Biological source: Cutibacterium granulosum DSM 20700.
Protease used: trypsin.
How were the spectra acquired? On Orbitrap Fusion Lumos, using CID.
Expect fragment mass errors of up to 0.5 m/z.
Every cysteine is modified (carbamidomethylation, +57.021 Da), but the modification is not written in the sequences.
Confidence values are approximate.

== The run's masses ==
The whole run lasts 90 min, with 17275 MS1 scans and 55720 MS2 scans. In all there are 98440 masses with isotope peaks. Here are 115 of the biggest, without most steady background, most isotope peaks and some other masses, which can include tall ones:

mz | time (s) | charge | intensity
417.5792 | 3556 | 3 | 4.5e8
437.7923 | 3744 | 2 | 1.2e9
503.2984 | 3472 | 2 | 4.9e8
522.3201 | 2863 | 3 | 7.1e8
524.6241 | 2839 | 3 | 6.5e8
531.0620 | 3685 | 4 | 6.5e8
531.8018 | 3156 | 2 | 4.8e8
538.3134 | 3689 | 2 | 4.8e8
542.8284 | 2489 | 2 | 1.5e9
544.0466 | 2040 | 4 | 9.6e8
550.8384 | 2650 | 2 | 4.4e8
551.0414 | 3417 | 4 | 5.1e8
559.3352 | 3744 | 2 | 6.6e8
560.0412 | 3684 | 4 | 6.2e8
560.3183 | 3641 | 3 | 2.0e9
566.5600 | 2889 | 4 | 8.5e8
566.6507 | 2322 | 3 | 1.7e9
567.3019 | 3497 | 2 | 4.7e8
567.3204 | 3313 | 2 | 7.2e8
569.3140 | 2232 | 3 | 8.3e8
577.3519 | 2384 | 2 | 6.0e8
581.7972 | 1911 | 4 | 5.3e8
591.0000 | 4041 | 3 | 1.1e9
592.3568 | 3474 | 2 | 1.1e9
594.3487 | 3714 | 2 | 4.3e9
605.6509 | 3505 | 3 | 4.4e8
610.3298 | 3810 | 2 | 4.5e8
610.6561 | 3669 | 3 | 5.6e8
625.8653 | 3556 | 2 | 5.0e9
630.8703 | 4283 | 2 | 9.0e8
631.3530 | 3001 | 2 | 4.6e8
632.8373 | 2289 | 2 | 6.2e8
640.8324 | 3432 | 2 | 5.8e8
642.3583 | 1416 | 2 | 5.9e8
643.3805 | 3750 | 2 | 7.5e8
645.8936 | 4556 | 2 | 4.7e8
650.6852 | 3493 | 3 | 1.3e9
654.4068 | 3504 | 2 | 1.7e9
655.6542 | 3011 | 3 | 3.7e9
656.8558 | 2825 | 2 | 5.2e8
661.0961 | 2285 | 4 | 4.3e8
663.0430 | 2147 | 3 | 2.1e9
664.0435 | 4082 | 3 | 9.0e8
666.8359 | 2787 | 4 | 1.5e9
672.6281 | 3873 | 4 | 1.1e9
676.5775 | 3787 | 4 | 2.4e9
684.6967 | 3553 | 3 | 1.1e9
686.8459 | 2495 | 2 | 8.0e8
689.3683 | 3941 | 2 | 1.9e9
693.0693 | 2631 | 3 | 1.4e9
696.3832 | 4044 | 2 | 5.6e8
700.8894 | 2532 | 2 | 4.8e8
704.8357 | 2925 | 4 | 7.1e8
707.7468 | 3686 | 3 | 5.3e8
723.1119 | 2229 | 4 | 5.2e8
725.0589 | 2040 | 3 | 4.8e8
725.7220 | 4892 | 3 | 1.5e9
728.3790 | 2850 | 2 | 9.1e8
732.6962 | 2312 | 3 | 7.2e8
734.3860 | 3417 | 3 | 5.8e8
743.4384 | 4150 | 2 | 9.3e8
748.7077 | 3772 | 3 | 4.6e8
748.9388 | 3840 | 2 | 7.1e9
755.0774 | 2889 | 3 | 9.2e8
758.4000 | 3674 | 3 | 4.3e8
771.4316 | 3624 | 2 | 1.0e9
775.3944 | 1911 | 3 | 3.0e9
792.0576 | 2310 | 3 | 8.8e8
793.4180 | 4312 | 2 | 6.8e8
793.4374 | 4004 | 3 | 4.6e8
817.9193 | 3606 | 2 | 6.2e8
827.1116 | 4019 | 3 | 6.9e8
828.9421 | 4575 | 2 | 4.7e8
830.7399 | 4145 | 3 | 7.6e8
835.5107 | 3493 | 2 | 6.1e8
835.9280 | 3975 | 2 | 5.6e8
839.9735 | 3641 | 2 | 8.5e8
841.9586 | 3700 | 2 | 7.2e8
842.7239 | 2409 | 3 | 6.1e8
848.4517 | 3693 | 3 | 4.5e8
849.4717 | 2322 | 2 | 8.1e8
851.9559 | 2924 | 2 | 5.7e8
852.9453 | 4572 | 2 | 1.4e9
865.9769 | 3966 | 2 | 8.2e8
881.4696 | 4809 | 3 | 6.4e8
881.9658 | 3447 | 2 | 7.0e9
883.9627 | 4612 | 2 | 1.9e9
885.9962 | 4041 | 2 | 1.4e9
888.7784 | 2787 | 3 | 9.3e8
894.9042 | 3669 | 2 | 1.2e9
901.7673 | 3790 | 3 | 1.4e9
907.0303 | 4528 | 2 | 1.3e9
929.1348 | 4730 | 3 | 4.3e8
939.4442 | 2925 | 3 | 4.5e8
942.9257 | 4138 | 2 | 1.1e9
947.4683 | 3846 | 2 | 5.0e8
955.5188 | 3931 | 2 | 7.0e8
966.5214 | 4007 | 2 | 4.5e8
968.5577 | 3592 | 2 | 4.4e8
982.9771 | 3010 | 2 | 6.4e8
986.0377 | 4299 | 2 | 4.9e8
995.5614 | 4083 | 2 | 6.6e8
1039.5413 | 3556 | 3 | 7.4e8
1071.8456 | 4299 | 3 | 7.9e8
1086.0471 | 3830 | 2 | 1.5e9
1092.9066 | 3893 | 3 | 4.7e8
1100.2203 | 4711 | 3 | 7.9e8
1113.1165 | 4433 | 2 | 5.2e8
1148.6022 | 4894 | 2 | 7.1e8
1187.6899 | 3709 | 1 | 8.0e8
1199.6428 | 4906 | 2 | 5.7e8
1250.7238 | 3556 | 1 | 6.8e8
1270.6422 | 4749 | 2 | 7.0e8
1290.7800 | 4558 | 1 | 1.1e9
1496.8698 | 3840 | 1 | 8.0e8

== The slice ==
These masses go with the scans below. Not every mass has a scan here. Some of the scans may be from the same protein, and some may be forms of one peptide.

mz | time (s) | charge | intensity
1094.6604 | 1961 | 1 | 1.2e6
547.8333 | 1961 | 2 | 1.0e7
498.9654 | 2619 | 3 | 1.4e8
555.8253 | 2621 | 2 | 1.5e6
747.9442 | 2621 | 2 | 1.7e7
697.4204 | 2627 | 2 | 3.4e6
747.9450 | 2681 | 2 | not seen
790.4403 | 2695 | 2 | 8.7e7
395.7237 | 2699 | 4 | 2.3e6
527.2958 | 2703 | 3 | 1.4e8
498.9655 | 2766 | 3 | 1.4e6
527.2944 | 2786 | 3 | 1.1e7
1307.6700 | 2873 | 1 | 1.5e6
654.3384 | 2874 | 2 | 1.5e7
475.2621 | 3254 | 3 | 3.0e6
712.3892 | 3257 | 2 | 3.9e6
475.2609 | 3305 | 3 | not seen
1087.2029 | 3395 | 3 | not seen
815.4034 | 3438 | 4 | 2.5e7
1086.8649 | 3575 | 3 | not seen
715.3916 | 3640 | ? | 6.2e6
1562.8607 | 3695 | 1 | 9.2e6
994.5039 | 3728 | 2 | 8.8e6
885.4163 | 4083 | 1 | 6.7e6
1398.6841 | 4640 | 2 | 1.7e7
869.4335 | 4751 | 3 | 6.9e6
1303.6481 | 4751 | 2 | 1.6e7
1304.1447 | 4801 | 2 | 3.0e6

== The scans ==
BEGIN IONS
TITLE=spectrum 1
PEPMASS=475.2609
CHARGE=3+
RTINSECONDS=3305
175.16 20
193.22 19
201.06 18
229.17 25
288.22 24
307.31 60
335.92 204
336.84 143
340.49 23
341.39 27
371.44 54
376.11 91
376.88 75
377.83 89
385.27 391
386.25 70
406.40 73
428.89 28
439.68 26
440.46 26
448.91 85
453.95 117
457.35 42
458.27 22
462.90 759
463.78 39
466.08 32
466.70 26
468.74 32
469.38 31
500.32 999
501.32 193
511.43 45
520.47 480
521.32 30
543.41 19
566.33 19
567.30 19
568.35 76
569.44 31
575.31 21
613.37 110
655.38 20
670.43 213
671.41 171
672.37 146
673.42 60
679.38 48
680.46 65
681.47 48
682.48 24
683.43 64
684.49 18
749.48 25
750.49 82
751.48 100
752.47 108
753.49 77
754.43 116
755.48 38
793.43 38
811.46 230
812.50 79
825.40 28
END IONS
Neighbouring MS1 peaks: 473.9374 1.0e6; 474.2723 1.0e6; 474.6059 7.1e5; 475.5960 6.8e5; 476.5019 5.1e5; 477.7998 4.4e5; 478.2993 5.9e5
Peak identities: 500.32 is y4+; 462.90 is b9++; 520.47 is b10++; 385.27 is y3+; 811.46 is b8+; 670.43 is y6+; 335.92 is y6++; 501.32 is y4+ isotope; 453.95 is b9-H2O++; 754.43 is b7+; 613.37 is y5+; 377.83 is b7++; 812.50 is b8+ isotope; 568.35 is b5+; 406.40 is b8++; 386.25 is y3+ isotope; 683.43 is b6+; 371.44 is y7++; 755.48 is b7+ isotope; 793.43 is b8-H2O+; 569.44 is b5+ isotope; 428.89 is y8++; 288.22 is y2+; 175.16 is y1+; 684.49 is b6+ isotope
Sequences that fit:
1. FHLAVDAGLDPIR (high, 99%)

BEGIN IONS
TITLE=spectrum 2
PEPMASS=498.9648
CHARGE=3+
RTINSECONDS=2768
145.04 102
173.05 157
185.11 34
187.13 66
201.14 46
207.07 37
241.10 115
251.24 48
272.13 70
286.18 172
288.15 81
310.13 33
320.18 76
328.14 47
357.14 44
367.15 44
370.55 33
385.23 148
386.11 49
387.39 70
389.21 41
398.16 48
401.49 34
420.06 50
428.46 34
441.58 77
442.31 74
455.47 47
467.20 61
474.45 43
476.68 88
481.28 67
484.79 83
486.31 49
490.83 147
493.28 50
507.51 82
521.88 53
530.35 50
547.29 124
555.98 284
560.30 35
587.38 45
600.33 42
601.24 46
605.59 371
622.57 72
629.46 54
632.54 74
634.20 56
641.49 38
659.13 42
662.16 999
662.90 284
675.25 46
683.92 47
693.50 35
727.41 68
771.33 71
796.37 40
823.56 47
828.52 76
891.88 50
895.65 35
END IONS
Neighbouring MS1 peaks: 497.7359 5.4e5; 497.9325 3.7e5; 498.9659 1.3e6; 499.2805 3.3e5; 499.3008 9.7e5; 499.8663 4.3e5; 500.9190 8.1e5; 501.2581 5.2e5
Peak identities: 662.16 is y11++; 605.59 is y10++; 555.98 is y9++; 286.18 is b3+; 173.05 is b2+; 385.23 is b4+; 547.29 is y4+; 145.04 is a2+; 272.13 is y2+; 386.11 is b4+ isotope
Sequences that fit:
1. TALVVHLVDKFPR (high, 99%)

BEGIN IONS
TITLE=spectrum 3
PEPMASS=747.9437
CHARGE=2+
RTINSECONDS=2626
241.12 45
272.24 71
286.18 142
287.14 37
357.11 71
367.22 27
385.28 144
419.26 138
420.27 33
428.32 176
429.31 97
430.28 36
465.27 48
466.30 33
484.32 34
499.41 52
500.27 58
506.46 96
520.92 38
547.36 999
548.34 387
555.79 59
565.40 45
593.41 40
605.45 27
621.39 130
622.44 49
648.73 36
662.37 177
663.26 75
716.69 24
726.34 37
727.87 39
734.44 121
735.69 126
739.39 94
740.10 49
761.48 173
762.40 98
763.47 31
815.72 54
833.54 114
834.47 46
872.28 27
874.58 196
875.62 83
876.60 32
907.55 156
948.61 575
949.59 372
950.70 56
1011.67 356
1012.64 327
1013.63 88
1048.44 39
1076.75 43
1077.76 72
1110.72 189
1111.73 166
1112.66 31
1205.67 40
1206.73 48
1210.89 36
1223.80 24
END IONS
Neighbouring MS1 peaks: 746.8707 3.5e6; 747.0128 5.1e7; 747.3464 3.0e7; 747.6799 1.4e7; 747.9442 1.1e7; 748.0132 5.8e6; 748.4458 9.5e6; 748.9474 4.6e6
The same neutral mass as scan 2, at another charge, but 2 min earlier. Shared peaks include that scan's b3+, b4+, y2+, y4+ and y10++.
Peak identities: 547.36 is y4+; 948.61 is b9+; 548.34 is y4+ isotope; 949.59 is b9+ isotope; 1011.67 is y8+; 874.58 is y7+; 1110.72 is y9+; 662.37 is y5+; 761.48 is y6+; 1111.73 is y9+ isotope; 385.28 is b4+; 286.18 is b3+; 419.26 is y3+; 621.39 is b6+; 734.44 is b7+; 833.54 is b8+; 762.40 is y6+ isotope; 506.46 is y8++; 875.62 is y7+ isotope; 663.26 is y5+ isotope; 272.24 is y2+; 622.44 is b6+ isotope; 1206.73 is b11-NH3+; 834.47 is b8+ isotope; 1076.75 is b10+; 1205.67 is b11-H2O+; 593.41 is a6+; 484.32 is b5+; 420.27 is y3+ isotope; 605.45 is y10++; 367.22 is b4-H2O+; 1223.80 is b11+
Sequences that fit:
1. TALVVHLVDKFPR (high, 99%)

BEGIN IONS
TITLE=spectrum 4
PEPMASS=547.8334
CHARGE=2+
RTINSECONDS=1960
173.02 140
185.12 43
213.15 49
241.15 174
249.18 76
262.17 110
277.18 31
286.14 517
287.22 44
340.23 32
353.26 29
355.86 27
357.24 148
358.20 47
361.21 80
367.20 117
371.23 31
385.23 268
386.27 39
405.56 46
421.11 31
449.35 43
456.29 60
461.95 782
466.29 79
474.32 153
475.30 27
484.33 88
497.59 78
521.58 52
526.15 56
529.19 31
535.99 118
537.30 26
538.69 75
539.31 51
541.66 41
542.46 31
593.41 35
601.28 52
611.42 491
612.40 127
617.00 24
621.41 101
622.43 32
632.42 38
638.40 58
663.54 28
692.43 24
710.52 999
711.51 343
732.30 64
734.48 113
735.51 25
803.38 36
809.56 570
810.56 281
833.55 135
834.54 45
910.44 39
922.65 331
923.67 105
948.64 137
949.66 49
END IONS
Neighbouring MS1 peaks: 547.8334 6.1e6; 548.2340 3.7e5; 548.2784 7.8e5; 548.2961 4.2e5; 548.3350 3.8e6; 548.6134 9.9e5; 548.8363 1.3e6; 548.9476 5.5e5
Compared with scan 2, this peptide measures about 400.22 Da lighter. Shared peaks include scan 2's b2+, b3+ and b4+. Shifted by that mass, divided by the ion's charge: that scan's y9++ to 355.86 (y6++ here), y11++ to 461.95 (y8++ here).
Peak identities: 710.52 is y6+; 461.95 is y8++; 809.56 is y7+; 286.14 is b3+; 611.42 is y5+; 711.51 is y6+ isotope; 922.65 is y8+; 810.56 is y7+ isotope; 385.23 is b4+; 474.32 is y4+; 357.24 is a4+; 173.02 is b2+; 948.64 is b9+; 833.55 is b8+; 612.40 is y5+ isotope; 367.20 is b4-H2O+; 734.48 is b7+; 262.17 is y2+; 923.67 is y8+ isotope; 621.41 is b6+; 484.33 is b5+; 361.21 is y3+; 466.29 is b5-H2O+; 949.66 is b9+ isotope; 834.54 is b8+ isotope; 386.27 is b4+ isotope; 622.43 is b6+ isotope; 475.30 is y4+ isotope; 355.86 is y6++; 735.51 is b7+ isotope; 692.43 is y6-H2O+
Sequences that fit:
1. TALVVHLVDK (high, 99%)

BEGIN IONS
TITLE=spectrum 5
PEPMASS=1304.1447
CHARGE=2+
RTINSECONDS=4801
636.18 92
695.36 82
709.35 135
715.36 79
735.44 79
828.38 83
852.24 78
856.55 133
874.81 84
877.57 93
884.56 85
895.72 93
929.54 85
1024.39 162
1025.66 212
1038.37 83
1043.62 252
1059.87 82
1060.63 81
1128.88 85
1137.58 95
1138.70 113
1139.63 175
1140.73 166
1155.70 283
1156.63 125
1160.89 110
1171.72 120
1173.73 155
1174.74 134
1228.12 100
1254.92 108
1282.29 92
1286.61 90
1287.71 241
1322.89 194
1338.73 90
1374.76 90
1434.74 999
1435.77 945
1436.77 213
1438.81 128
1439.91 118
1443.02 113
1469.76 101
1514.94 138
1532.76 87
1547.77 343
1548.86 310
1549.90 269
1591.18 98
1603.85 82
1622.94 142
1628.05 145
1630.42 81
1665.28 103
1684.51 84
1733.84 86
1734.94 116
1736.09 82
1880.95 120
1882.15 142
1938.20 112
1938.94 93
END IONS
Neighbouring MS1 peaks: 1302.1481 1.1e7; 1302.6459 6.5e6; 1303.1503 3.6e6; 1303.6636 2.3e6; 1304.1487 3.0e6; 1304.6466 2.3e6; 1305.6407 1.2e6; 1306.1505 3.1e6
Peak identities: 1434.74 is y12+; 1435.77 is y12+ isotope; 1547.77 is y13+; 1548.86 is y13+ isotope; 1155.70 is b11-H2O+; 1043.62 is b10-NH3+; 1173.73 is b11+; 709.35 is b7-H2O+; 1174.74 is b11+ isotope; 856.55 is b8-H2O+; 1156.63 is b11-H2O+ isotope; 1880.95 is y16+; 1734.94 is y15+ isotope; 636.18 is y5+; 1733.84 is y15+; 1038.37 is y8+; 852.24 is y7+
Sequences that fit:
1. TINLDGIFSVLPNNAWTN[Deamidated]FGPCR (fairly high, 85%)
2. something unlisted (very low, 15%)

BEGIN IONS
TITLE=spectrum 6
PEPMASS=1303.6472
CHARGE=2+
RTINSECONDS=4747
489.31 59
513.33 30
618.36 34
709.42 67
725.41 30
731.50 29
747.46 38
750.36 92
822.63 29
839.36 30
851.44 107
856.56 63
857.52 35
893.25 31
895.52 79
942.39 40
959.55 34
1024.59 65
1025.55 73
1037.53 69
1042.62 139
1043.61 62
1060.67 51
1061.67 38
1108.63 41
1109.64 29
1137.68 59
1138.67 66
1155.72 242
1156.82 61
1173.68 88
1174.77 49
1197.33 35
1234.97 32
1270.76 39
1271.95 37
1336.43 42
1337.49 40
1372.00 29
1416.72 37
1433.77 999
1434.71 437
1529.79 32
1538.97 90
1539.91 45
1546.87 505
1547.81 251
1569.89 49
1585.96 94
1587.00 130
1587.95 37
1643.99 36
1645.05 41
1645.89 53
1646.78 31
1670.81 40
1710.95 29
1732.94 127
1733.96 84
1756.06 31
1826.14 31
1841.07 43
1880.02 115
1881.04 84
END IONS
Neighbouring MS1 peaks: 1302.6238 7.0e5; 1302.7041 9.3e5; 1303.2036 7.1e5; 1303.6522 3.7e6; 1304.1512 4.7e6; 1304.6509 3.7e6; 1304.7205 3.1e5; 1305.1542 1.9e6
Peak identities: 1433.77 is y12+; 1546.87 is y13+; 1434.71 is y12+ isotope; 1547.81 is y13+ isotope; 1155.72 is b11-H2O+; 1042.62 is b10-H2O+; 1732.94 is y15+; 1880.02 is y16+; 851.44 is y7+; 750.36 is y6+; 1173.68 is b11+; 1733.96 is y15+ isotope; 1881.04 is y16+ isotope; 1025.55 is y18++; 1037.53 is y8+; 709.42 is b7-H2O+; 856.56 is b8-H2O+; 489.31 is y4+; 1645.89 is y14+; 1060.67 is b10+; 1569.89 is b15+; 1174.77 is b11+ isotope; 1108.63 is y9+; 1270.76 is b12+; 1061.67 is b10+ isotope; 1271.95 is b12+ isotope; 1416.72 is y12-NH3+; 618.36 is y5-H2O+; 1529.79 is y13-NH3+; 1646.78 is y14+ isotope; 1756.06 is b16+; 1109.64 is y9+ isotope
Sequences that fit:
1. TINLDGIFSVLPNNAWTNFGPCR (high, 99%)

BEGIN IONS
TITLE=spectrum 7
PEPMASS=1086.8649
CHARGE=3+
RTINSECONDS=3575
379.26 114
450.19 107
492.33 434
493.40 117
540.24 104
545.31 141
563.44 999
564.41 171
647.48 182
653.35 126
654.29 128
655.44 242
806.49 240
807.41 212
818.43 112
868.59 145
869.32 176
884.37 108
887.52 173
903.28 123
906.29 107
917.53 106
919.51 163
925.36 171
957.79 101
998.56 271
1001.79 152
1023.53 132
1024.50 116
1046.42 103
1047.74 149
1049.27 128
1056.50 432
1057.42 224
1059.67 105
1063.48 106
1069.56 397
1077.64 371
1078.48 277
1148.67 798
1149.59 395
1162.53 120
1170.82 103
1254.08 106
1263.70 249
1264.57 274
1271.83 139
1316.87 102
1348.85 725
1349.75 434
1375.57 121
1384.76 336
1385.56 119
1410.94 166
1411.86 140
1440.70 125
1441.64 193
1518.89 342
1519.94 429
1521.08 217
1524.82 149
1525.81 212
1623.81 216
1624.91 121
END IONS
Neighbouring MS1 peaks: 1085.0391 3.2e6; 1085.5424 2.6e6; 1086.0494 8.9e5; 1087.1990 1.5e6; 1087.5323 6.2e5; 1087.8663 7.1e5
Peak identities: 563.44 is b6+; 1148.67 is y12+; 1348.85 is y26++; 492.33 is b5+; 1056.50 is b20++; 1149.59 is y12+ isotope; 1077.64 is y11+; 1078.48 is y11+ isotope; 998.56 is b19++; 1263.70 is y13+; 806.49 is y8+; 1623.81 is y16+; 564.41 is b6+ isotope; 925.36 is b18++; 919.51 is y9+; 1047.74 is y20++; 1524.82 is y15+; 1271.83 is y24++; 1049.27 is y31+++; 1440.70 is y28++ or b29-H2O++; 1624.91 is y16+ isotope; 493.40 is b5+ isotope; 379.26 is b4+; 818.43 is b16++ or b9+; 1059.67 is y11-H2O+; 1170.82 is y22++ or b23++
Sequences that fit:
1. LGAHLAPGTTVM[Oxidation]HEGFVNFN[Deamidated]AGTLGASMVEGR (medium, 75%)
2. LGAHLAP[Oxidation]GTTVMHEGFVNFN[Deamidated]AGTLGASMVEGR (very low, 5%)
3. something unlisted (very low, 20%)
The peaks do not settle the modification site.

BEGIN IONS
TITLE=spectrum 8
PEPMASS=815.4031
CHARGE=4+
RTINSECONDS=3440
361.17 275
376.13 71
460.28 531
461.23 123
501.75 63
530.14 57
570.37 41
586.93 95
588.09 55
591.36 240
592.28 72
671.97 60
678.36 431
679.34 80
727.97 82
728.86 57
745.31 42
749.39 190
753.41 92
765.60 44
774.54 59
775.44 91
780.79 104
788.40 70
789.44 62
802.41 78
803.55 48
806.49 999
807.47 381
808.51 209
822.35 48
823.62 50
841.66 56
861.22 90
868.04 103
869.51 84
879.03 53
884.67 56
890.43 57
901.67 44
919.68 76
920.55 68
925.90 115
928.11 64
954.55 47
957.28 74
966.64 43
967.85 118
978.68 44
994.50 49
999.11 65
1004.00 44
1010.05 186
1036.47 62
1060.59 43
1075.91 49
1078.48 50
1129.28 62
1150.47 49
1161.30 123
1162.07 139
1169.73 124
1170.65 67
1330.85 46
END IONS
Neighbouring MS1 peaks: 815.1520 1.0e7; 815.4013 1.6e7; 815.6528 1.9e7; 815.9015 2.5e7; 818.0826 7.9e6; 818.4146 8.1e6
Peak identities: 806.49 is y8+; 460.28 is y4+; 678.36 is y6+; 807.47 is y8+ isotope; 361.17 is y3+; 591.36 is y5+; 749.39 is y7+; 461.23 is y4+ isotope; 1161.30 is b23-H2O++ or y22-H2O++; 780.79 is y22+++ or b23+++; 868.04 is b17++; 727.97 is b21+++; 679.34 is y6+ isotope; 592.28 is y5+ isotope; 788.40 is y8-H2O+; 978.68 is y19++; 1060.59 is y11-NH3+
Sequences that fit:
1. LGAHLAPGTTVM[Oxidation]HEGFVNFNAGTLGASMVEGR as its M+1 isotope (medium, 70%)
2. LGAHLAPGTTVM[Oxidation]HEGFVN[Deamidated]FNAGTLGASMVEGR (very low, 10%)
3. something unlisted (very low, 20%)
The extra dalton could be deamidation or an isotope peak.

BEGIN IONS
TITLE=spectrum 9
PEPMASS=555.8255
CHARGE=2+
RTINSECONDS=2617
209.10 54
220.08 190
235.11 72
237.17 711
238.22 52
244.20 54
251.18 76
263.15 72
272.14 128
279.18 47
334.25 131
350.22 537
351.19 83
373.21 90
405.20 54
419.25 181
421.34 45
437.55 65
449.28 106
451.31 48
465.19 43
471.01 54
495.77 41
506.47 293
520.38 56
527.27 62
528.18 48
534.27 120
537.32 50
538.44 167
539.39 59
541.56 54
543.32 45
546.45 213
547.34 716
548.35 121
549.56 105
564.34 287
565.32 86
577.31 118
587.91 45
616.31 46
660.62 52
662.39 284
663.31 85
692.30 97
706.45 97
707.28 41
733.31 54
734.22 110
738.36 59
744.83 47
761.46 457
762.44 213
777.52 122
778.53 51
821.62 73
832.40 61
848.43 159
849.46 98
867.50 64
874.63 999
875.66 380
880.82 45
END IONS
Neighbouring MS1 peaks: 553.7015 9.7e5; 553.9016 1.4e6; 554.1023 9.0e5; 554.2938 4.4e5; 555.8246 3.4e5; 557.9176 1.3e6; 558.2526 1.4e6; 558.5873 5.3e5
Compared with scan 3, this peptide measures about 384.24 Da lighter. The two peak together, so the shorter may have broken off the longer in the ion source. Shared peaks include scan 3's y2+, y3+, y4+, y5+, y6+, y7+ and y8++. Shifted by that mass: that scan's b6+ to 237.17 (b2+ here), b7+ to 350.22 (b3+ here), b8+ to 449.28 (b4+ here), b9+ to 564.34 (b5+ here), b10+ to 692.30 (b6+ here).
Peak identities: 874.63 is y7+; 547.34 is y4+; 237.17 is b2+; 350.22 is b3+; 761.46 is y6+; 875.66 is y7+ isotope; 506.47 is y8++; 564.34 is b5+; 662.39 is y5+; 762.44 is y6+ isotope; 419.25 is y3+; 272.14 is y2+; 548.35 is y4+ isotope; 449.28 is b4+; 692.30 is b6+; 565.32 is b5+ isotope; 663.31 is y5+ isotope; 351.19 is b3+ isotope; 209.10 is a2+; 421.34 is a4+
Sequences that fit:
1. VHLVDKFPR (high, 99%)

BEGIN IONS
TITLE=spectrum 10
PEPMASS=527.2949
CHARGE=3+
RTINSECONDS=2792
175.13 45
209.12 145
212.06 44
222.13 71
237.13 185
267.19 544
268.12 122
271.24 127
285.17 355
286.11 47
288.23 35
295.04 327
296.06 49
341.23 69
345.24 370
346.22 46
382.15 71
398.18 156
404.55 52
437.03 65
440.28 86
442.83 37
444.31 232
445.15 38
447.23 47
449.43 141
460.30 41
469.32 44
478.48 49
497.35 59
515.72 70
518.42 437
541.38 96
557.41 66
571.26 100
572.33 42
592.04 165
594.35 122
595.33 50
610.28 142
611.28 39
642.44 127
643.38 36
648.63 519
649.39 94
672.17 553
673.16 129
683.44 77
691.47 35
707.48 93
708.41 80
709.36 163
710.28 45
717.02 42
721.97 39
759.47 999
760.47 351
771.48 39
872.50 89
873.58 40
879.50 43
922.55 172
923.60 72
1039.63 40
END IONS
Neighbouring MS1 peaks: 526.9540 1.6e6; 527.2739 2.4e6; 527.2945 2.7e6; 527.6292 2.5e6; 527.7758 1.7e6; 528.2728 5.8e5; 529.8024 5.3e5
Against scan 1, this peptide measures about 156.10 Da heavier. Shared peaks include scan 1's b6+ and y1+. Shifted by that mass, divided by the ion's charge: scan 1's y2+ to 444.31 (y3+ here), y3+ to 541.38 (y4+ here), y7++ to 449.43 (y8++ here).
Peak identities: 267.19 is b2-H2O+; 648.63 is y12++; 285.17 is b2+; 444.31 is y3+; 592.04 is y11++; 398.18 is b3+; 449.43 is y8++; 271.24 is y4++; 541.38 is y4+; 440.28 is y8-H2O++; 683.44 is b6+; 175.13 is y1+; 469.32 is b4+; 717.02 is y13++; 1039.63 is b10+; 445.15 is y3+ isotope
Sequences that fit:
1. FHLAVDAGLDPIRR (high, 99%)

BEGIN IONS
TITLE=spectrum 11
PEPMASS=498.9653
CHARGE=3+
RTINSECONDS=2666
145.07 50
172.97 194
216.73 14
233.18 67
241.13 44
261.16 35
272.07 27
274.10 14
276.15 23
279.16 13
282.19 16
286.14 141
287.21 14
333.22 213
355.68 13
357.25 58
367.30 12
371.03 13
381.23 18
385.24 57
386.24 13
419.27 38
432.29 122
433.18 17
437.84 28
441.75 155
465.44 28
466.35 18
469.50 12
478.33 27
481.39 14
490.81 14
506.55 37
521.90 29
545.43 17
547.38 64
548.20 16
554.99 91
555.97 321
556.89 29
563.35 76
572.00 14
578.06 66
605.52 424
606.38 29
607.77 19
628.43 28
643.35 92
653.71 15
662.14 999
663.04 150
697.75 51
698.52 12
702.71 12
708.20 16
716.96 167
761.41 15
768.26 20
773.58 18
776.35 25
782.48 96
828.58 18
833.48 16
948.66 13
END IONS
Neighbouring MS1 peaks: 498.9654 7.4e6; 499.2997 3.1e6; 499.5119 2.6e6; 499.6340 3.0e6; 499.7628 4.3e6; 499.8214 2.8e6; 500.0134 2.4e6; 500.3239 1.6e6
Same neutral mass as scan 3, in a different charge state. Recurring here: that scan's b3+, b4+, y2+, y3+, y4+, y8++ and y10++.
Peak identities: 662.14 is y11++ or y5+; 605.52 is y10++; 555.97 is y9++; 172.97 is b2+; 441.75 is y11+++; 286.14 is b3+; 547.38 is y4+; 357.25 is a4+; 385.24 is b4+; 145.07 is a2+; 419.27 is y3+; 506.55 is y8++; 465.44 is y12+++; 437.84 is y7++; 272.07 is y2+; 548.20 is y4+ isotope; 386.24 is b4+ isotope
Sequences that fit:
1. TALVVHLVDKFPR (high, 99%)

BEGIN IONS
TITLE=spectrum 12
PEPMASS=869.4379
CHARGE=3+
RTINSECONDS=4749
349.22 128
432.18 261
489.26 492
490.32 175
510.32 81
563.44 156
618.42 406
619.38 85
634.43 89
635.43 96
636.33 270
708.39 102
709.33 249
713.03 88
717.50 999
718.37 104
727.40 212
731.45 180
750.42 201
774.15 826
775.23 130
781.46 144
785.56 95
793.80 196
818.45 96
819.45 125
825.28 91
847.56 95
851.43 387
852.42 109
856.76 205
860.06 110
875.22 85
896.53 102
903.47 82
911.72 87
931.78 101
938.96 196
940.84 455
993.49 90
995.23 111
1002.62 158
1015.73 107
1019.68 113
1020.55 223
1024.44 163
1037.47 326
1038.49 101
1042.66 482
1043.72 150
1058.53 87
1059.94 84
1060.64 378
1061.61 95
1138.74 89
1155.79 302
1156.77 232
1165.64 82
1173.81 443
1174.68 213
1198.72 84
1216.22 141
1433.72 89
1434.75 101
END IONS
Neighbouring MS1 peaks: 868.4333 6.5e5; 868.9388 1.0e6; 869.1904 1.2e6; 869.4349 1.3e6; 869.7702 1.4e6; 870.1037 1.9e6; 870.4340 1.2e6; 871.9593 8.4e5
The same neutral mass as scan 6, at another charge and at about the same time. Shared peaks include scan 6's b10+, b11+, y4+, y6+, y7+, y8+ and y12+.
Peak identities: 717.50 is y12++; 774.15 is y13++; 489.26 is y4+; 1042.66 is b10-H2O+; 940.84 is y16++; 1173.81 is b11+; 851.43 is y7+; 1060.64 is b10+; 1037.47 is y8+; 636.33 is y5+; 432.18 is y3+; 1174.68 is b11+ isotope; 727.40 is b7+; 750.42 is y6+; 490.32 is y4+ isotope; 1043.72 is b10-H2O+ isotope; 852.42 is y7+ isotope; 708.39 is y12-H2O++; 1038.49 is y8+ isotope; 785.56 is b15++; 1061.61 is b10+ isotope; 1433.72 is y12+
Sequences that fit:
1. TINLDGIFSVLPNNAWTNFGPCR (fairly high, 90%)

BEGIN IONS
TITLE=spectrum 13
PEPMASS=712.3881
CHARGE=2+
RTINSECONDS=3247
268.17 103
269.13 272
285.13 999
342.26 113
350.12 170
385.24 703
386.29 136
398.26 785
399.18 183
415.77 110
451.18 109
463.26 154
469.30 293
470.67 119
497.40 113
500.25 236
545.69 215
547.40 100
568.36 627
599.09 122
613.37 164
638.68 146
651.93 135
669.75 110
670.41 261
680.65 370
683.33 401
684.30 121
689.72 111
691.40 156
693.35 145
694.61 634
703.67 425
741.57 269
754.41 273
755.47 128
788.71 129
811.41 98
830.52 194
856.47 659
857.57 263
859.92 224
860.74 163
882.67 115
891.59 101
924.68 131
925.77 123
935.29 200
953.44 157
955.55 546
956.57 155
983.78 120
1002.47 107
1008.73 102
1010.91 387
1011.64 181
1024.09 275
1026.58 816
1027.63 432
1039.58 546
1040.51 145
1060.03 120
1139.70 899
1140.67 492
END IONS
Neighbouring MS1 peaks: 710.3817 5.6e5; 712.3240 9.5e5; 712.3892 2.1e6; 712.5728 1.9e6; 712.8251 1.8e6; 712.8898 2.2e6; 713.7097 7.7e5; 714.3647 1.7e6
The same neutral mass as scan 1, in a different charge state. The peaks in common include that scan's b5+, b6+, b7+, b8+, y3+, y4+, y5+ and y6+.
Peak identities: 285.13 is b2+; 1139.70 is y11+; 1026.58 is y10+; 398.26 is b3+; 385.24 is y3+; 856.47 is y8+; 568.36 is b5+; 955.55 is y9+; 1039.58 is b10+; 1140.67 is y11+ isotope; 1027.63 is y10+ isotope; 703.67 is precursor-H2O++; 683.33 is b6+; 469.30 is b4+; 754.41 is b7+; 741.57 is y7+; 857.57 is y8+ isotope; 670.41 is y6+; 500.25 is y4+; 399.18 is b3+ isotope; 613.37 is y5+; 956.57 is y9+ isotope; 1040.51 is b10+ isotope; 386.29 is y3+ isotope; 755.47 is b7+ isotope; 684.30 is b6+ isotope; 451.18 is b4-H2O+; 811.41 is b8+
Sequences that fit:
1. FHLAVDAGLDPIR (high, 99%)

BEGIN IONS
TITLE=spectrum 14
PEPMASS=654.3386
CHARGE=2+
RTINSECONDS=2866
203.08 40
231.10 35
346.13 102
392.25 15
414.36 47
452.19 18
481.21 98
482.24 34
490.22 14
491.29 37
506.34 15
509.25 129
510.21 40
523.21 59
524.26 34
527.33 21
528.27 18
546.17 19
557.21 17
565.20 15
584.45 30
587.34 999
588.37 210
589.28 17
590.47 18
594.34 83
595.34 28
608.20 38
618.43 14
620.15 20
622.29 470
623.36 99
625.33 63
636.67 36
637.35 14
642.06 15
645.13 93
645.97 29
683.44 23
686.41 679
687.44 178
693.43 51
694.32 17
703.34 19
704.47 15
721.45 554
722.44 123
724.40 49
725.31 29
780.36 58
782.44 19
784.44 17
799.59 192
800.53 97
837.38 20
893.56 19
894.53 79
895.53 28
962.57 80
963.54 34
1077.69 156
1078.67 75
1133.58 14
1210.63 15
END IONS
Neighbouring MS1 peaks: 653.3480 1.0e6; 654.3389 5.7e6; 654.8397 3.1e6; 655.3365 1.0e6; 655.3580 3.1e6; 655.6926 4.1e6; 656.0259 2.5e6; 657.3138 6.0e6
Peak identities: 587.34 is y5+; 686.41 is y6+; 721.45 is b6+; 622.29 is b5+; 588.37 is y5+ isotope; 799.59 is y7+; 687.44 is y6+ isotope; 1077.69 is y9+; 509.25 is b4+; 722.44 is b6+ isotope; 346.13 is b3+; 623.36 is b5+ isotope; 481.21 is a4+; 800.53 is y7+ isotope; 645.13 is precursor-H2O++; 594.34 is a5+; 962.57 is y8+; 1078.67 is y9+ isotope; 693.43 is a6+; 510.21 is b4+ isotope; 203.08 is a2+; 491.29 is b4-H2O+; 231.10 is b2+; 963.54 is y8+ isotope; 703.34 is b6-H2O+; 1133.58 is b10+
Sequences that fit:
1. MVDYIVPSEVR (high, 99%)

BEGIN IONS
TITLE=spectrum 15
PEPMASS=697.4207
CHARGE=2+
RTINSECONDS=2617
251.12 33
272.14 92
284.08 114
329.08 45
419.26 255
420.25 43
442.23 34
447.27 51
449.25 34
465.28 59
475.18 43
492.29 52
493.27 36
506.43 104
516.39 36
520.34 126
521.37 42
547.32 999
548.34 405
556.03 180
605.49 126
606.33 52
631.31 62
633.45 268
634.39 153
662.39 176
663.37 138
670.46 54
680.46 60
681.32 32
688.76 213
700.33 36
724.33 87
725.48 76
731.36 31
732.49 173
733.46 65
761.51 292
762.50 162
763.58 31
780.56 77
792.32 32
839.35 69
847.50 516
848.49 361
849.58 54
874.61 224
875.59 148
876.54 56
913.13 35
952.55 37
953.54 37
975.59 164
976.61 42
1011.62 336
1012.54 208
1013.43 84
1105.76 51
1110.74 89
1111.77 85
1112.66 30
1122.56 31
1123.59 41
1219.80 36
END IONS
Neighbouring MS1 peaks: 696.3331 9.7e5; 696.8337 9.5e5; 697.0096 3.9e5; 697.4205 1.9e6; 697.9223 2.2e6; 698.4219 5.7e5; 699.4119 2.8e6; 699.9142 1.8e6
Compared with scan 2, this peptide measures about 101.05 Da lighter. Shared peaks include scan 2's y2+, y4+, y9++ and y10++. Moved by the same mass: that scan's b4+ to 284.08 (b3+ here).
Peak identities: 547.32 is y4+; 847.50 is b8+; 548.34 is y4+ isotope; 848.49 is b8+ isotope; 1011.62 is y8+; 761.51 is y6+; 633.45 is b6+; 419.26 is y3+; 874.61 is y7+; 688.76 is precursor-H2O++; 1012.54 is y8+ isotope; 556.03 is y9++; 662.39 is y5+; 732.49 is b7+; 975.59 is b9+; 762.50 is y6+ isotope; 875.59 is y7+ isotope; 605.49 is y10++; 520.34 is b5+; 284.08 is b3+; 506.43 is y8++; 272.14 is y2+; 1110.74 is y9+; 733.46 is b7+ isotope; 492.29 is a5+; 1105.76 is b10-NH3+; 420.25 is y3+ isotope; 521.37 is b5+ isotope; 976.61 is b9+ isotope; 1219.80 is b11+; 1122.56 is b10+
Sequences that fit:
1. ALVVHLVDKFPR (high, 99%)

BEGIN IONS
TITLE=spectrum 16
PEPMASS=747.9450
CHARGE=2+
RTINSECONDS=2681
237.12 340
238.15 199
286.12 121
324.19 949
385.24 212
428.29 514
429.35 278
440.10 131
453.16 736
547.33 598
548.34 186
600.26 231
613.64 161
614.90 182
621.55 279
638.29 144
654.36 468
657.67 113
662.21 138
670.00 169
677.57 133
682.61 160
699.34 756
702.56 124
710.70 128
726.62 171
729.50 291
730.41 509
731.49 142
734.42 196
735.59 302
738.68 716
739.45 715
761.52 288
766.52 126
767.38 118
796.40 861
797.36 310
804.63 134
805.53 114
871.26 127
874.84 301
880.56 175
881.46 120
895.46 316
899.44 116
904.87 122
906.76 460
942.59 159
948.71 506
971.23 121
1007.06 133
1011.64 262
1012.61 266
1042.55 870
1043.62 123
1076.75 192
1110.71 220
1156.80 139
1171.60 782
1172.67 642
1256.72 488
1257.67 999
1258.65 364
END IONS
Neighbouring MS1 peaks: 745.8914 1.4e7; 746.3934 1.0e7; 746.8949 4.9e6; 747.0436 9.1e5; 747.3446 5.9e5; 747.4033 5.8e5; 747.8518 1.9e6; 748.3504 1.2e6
The same neutral mass as scan 11, in a different charge state and at about the same time. Shared peaks include scan 11's b3+, b4+ and y4+.
Peak identities: 738.68 is precursor-H2O++; 547.33 is y4+; 948.71 is b9+; 874.84 is y7+; 761.52 is y6+; 621.55 is b6+; 1011.64 is y8+; 1110.71 is y9+; 385.24 is b4+; 734.42 is b7+; 1076.75 is b10+; 548.34 is y4+ isotope; 662.21 is y11++ or y5+; 286.12 is b3+
Sequences that fit:
1. TALVVHLVDKFPR (high, 99%)

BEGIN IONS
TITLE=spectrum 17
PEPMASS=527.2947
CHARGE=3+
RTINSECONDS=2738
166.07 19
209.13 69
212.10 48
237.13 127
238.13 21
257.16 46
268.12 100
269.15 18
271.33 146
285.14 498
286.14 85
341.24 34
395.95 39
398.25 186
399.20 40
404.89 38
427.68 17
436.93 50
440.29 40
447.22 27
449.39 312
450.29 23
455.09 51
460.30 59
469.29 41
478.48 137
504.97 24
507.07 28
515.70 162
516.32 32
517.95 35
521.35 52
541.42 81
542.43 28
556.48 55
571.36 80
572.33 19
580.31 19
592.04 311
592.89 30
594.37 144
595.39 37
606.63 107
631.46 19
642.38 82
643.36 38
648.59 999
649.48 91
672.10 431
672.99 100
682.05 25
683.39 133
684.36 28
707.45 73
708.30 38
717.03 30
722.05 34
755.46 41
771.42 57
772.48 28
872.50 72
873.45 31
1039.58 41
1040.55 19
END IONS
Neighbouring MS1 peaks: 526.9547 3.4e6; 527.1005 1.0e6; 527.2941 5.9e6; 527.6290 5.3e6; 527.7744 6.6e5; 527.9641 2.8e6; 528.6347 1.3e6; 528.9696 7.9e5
The same precursor as scan 10. Recurring here: scan 10's b6+, b10+, y4+, y4++, y8++, y11++, y12++ and y13++.
Peak identities: 648.59 is y12++; 285.14 is b2+; 449.39 is y8++; 592.04 is y11++; 398.25 is b3+; 271.33 is y4++; 478.48 is y13+++; 683.39 is b6+; 541.42 is y4+; 556.48 is y10++; 257.16 is a2+; 469.29 is b4+; 1039.58 is b10+; 399.20 is b3+ isotope; 717.03 is y13++; 684.36 is b6+ isotope; 542.43 is y4+ isotope; 507.07 is y9++; 1040.55 is b10+ isotope
Sequences that fit:
1. FHLAVDAGLDPIRR (high, 99%)

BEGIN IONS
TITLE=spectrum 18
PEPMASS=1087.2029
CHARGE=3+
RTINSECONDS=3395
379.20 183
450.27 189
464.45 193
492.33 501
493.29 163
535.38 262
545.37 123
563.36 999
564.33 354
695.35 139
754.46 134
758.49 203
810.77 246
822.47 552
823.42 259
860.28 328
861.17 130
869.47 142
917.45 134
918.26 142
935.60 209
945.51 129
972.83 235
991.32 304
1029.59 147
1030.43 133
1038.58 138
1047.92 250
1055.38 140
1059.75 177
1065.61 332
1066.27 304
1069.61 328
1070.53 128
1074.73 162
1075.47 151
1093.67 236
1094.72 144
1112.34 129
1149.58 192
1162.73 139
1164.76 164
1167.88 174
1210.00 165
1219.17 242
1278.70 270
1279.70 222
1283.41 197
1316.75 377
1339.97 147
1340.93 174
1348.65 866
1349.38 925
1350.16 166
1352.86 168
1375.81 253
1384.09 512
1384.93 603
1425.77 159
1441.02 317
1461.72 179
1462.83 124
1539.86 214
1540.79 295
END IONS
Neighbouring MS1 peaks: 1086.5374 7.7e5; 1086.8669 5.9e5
Peak identities: 563.36 is b6+; 1348.65 is y26++; 822.47 is y8+; 1384.09 is y27++; 492.33 is b5+; 564.33 is b6+ isotope; 860.28 is b17++; 1441.02 is y28++; 991.32 is b19++; 1540.79 is y15+; 1278.70 is y13+; 535.38 is a6+; 823.42 is y8+ isotope; 810.77 is b16++; 1219.17 is b24++; 1093.67 is y11+; 1279.70 is y13+ isotope; 935.60 is y9+; 1283.41 is b26++; 1149.58 is b12+; 379.20 is b4+; 1164.76 is y12+; 493.29 is b5+ isotope; 1074.73 is b21-H2O++; 1425.77 is y14+; 1094.72 is y11+ isotope; 1162.73 is b23++; 545.37 is b6-H2O+
Sequences that fit:
1. LGAHLAPGTTVMHEGFVN[Deamidated]FNAGTLGASM[Oxidation]VEGR as its M+1 isotope (medium, 80%)
2. LGAHLAPGTTVMHEGFVNFN[Deamidated]AGTLGASM[Oxidation]VEGR as its M+1 isotope (very low, 10%)

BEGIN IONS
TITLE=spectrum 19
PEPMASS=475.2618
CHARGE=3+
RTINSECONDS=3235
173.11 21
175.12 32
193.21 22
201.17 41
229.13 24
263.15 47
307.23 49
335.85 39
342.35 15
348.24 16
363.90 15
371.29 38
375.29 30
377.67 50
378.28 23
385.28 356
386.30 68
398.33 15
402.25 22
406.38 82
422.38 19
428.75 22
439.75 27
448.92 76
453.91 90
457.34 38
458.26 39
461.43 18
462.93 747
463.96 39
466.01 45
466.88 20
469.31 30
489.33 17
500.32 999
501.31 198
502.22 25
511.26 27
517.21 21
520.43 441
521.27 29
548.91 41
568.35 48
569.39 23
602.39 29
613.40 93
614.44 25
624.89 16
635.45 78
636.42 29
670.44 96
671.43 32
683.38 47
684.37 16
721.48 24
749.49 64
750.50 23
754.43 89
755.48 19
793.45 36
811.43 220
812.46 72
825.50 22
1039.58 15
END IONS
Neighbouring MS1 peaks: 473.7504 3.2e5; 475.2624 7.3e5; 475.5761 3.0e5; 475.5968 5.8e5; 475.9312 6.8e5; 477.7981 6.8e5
The same neutral mass as scan 13, at another charge and at about the same time. The peaks in common include that scan's b6+, b7+, b8+, b10+, y3+, y4+, y5+ and y6+.
Peak identities: 500.32 is y4+; 462.93 is b9++; 520.43 is b10++; 385.28 is y3+; 811.43 is b8+; 501.31 is y4+ isotope; 670.44 is y6+; 613.40 is y5+; 453.91 is b9-H2O++; 754.43 is b7+; 406.38 is b8++; 812.46 is b8+ isotope; 386.30 is y3+ isotope; 377.67 is b7++; 307.23 is y5++; 568.35 is b5+; 683.38 is b6+; 335.85 is y6++; 371.29 is y7++; 793.45 is b8-H2O+; 175.12 is y1+; 671.43 is y6+ isotope; 614.44 is y5+ isotope; 569.39 is b5+ isotope; 428.75 is y8++; 193.21 is y3++; 755.48 is b7+ isotope; 684.37 is b6+ isotope; 1039.58 is b10+
Sequences that fit:
1. FHLAVDAGLDPIR (high, 99%)

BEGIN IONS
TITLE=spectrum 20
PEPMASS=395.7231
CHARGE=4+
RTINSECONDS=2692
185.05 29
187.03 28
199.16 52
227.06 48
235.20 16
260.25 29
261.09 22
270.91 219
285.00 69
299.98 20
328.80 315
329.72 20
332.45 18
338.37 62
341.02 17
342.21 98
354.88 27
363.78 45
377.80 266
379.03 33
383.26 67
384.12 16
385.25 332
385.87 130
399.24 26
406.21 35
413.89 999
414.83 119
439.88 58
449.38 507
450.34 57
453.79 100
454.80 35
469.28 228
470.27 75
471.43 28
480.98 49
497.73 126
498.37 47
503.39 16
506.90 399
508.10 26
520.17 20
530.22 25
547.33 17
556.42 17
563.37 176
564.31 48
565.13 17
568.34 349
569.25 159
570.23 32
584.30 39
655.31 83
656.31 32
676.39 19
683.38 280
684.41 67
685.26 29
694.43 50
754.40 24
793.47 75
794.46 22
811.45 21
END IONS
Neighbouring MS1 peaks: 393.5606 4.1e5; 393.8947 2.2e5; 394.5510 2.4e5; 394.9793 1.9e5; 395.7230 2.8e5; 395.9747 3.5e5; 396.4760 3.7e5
The same neutral mass as scan 10, at another charge, but 2 min earlier. The peaks in common include that scan's b4+, b6+ and y8++.
Peak identities: 413.89 is y7++; 449.38 is y8++; 506.90 is y9++; 568.34 is b5+; 385.25 is y6++; 328.80 is y5++; 683.38 is b6+; 377.80 is b7++; 469.28 is b4+; 569.25 is b5+ isotope; 497.73 is y9-H2O++; 453.79 is b9-H2O++; 342.21 is b6++; 655.31 is a6+; 470.27 is b4+ isotope; 684.41 is b6+ isotope; 406.21 is b8++; 754.40 is b7+; 811.45 is b8+
Sequences that fit:
1. FHLAVDAGLDPIRR (high, 99%)

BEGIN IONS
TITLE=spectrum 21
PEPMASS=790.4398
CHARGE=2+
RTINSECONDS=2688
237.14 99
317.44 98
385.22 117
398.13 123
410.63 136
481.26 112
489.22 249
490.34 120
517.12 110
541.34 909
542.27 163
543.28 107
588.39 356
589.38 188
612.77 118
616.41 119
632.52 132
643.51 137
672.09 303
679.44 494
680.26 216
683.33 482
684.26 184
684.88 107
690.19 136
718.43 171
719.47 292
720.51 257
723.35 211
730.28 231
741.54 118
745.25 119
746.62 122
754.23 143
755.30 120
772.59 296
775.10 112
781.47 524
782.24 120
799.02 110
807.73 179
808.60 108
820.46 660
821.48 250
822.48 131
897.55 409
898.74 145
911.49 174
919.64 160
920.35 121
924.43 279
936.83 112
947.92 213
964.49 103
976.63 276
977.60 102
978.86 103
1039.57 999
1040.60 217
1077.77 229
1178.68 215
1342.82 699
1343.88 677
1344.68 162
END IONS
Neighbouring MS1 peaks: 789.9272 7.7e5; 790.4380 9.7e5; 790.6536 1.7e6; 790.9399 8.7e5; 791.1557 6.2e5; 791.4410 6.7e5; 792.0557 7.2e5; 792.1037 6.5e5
Same neutral mass as scan 10, at another charge, but 2 min earlier. Shared peaks include scan 10's b3+, b6+, b10+ and y4+.
Peak identities: 1039.57 is b10+; 541.34 is y4+; 781.47 is precursor-H2O++; 683.33 is b6+; 897.55 is y8+; 924.43 is b9+; 1040.60 is b10+ isotope; 684.26 is b6+ isotope; 542.27 is y4+ isotope; 898.74 is y8+ isotope; 754.23 is b7+; 398.13 is b3+
Sequences that fit:
1. FHLAVDAGLDPIRR (fairly high, 90%)

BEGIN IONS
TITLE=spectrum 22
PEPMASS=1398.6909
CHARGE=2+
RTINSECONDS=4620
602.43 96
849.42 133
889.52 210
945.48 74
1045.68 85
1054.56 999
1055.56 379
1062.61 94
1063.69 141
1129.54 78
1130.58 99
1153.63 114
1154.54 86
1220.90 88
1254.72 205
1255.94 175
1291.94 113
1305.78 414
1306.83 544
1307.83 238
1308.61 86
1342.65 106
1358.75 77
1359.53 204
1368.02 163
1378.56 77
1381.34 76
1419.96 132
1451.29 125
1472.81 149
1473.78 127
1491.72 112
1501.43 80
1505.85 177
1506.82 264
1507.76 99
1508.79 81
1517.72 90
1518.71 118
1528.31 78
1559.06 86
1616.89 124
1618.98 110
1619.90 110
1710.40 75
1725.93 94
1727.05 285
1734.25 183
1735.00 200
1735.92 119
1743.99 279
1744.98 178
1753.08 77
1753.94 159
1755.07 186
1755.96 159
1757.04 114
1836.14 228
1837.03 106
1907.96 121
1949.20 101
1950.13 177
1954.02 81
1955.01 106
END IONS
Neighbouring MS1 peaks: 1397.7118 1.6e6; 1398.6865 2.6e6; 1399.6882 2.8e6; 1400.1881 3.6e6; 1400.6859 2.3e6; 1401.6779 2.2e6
Peak identities: 889.52 is y7+; 1755.07 is y15+ isotope; 1753.94 is y15+; 1616.89 is y14+; 1907.96 is b18+; 1955.01 is y17+ isotope; 602.43 is y5+ or b5+; 1517.72 is y13+; 1954.02 is y17+; 945.48 is b18-H2O++
Sequences that fit:
1. TAWGWGLATVHVDGEVLDTWFPNPK (medium, 65%)
2. something unlisted (very low, 35%)

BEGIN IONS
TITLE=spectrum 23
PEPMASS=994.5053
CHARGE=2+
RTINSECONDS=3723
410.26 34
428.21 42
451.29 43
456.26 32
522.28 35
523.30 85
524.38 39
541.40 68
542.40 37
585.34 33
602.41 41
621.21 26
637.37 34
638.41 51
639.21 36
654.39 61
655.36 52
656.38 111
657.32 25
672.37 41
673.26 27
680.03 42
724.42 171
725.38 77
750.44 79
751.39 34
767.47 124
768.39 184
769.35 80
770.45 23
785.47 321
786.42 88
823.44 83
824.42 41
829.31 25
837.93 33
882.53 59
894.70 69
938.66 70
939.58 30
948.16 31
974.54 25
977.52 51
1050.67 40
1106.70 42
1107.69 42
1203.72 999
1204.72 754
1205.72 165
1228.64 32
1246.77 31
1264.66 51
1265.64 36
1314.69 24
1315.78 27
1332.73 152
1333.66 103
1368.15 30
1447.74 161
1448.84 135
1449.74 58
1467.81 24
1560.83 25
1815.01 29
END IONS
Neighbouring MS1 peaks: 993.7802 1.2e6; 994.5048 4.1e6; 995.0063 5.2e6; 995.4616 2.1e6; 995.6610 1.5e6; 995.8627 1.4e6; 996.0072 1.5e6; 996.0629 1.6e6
Peak identities: 1203.72 is y11+; 1204.72 is y11+ isotope; 785.47 is b7+; 768.39 is b7-NH3+; 724.42 is y6+; 1447.74 is y13+; 1332.73 is y12+; 1448.84 is y13+ isotope; 767.47 is b7-H2O+; 656.38 is b6+; 1333.66 is y12+ isotope; 786.42 is b7+ isotope; 523.30 is b5-H2O+; 823.44 is y7+; 769.35 is b7-NH3+ isotope; 725.38 is y6+ isotope; 938.66 is y8+; 894.70 is y16++; 541.40 is b5+; 882.53 is b8+; 638.41 is b6-H2O+; 1264.66 is b12+; 451.29 is y3+; 1106.70 is y10+; 428.21 is b4+; 602.41 is y11++; 824.42 is y7+ isotope; 1050.67 is b10+; 1265.64 is b12+ isotope; 522.28 is y4+; 637.37 is y5+; 410.26 is b4-H2O+; 837.93 is y15++; 1246.77 is b12-H2O+; 939.58 is y8+ isotope; 657.32 is b6+ isotope; 1560.83 is y14+; 1314.69 is y12-H2O+
Sequences that fit:
1. TVINLDEPPADVSDAYLR (high, 99%)

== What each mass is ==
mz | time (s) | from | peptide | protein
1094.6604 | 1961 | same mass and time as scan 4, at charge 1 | TALVVHLVDK | dapD
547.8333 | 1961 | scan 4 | TALVVHLVDK | dapD
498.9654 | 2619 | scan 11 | TALVVHLVDKFPR | dapD
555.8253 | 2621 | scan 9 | VHLVDKFPR | dapD
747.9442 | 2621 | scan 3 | TALVVHLVDKFPR | dapD
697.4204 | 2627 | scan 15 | ALVVHLVDKFPR | dapD
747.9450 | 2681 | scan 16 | TALVVHLVDKFPR | dapD
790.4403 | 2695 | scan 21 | FHLAVDAGLDPIRR | dapD
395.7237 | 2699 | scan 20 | FHLAVDAGLDPIRR | dapD
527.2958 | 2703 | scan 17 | FHLAVDAGLDPIRR | dapD
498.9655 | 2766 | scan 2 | TALVVHLVDKFPR | dapD
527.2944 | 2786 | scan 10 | FHLAVDAGLDPIRR | dapD
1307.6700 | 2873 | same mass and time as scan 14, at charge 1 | MVDYIVPSEVR | dapD
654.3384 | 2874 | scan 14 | MVDYIVPSEVR | dapD
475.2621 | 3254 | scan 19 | FHLAVDAGLDPIR | dapD
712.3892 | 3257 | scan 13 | FHLAVDAGLDPIR | dapD
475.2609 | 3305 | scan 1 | FHLAVDAGLDPIR | dapD
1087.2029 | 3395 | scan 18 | LGAHLAPGTTVMHEGFVN[Deamidated]FNAGTLGASM[Oxidation]VEGR as its M+1 isotope (uncertain) | dapD
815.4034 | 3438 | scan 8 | LGAHLAPGTTVM[Oxidation]HEGFVNFNAGTLGASMVEGR as its M+1 isotope (uncertain) | dapD, if the peptide is right
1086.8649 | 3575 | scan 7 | LGAHLAPGTTVM[Oxidation]HEGFVNFN[Deamidated]AGTLGASMVEGR (site uncertain) | dapD
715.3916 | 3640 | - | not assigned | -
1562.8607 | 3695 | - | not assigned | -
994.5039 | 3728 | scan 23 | TVINLDEPPADVSDAYLR | dapD
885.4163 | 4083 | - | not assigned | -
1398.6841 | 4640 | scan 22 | TAWGWGLATVHVDGEVLDTWFPNPK (uncertain) | dapD, if the peptide is right
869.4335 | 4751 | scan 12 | TINLDGIFSVLPNNAWTNFGPCR | dapD
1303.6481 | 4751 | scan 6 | TINLDGIFSVLPNNAWTNFGPCR | dapD
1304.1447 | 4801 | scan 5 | TINLDGIFSVLPNNAWTN[Deamidated]FGPCR | dapD

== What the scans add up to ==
- Scans 1, 2, 3, 4, 5, 6, 7, 9, 10, 11, 12, 13, 14, 15, 16, 17, 18, 19, 20, 21 and 23: 10 peptides of 2,3,4,5-tetrahydropyridine-2,6-dicarboxylate N-succinyltransferase (dapD, A0A9X5R0T3). These scans cover residues 47-60, 68-85, 98-120, 136-159 and 168-199 of its 315 residues. Scans 8 and 22 may belong here too.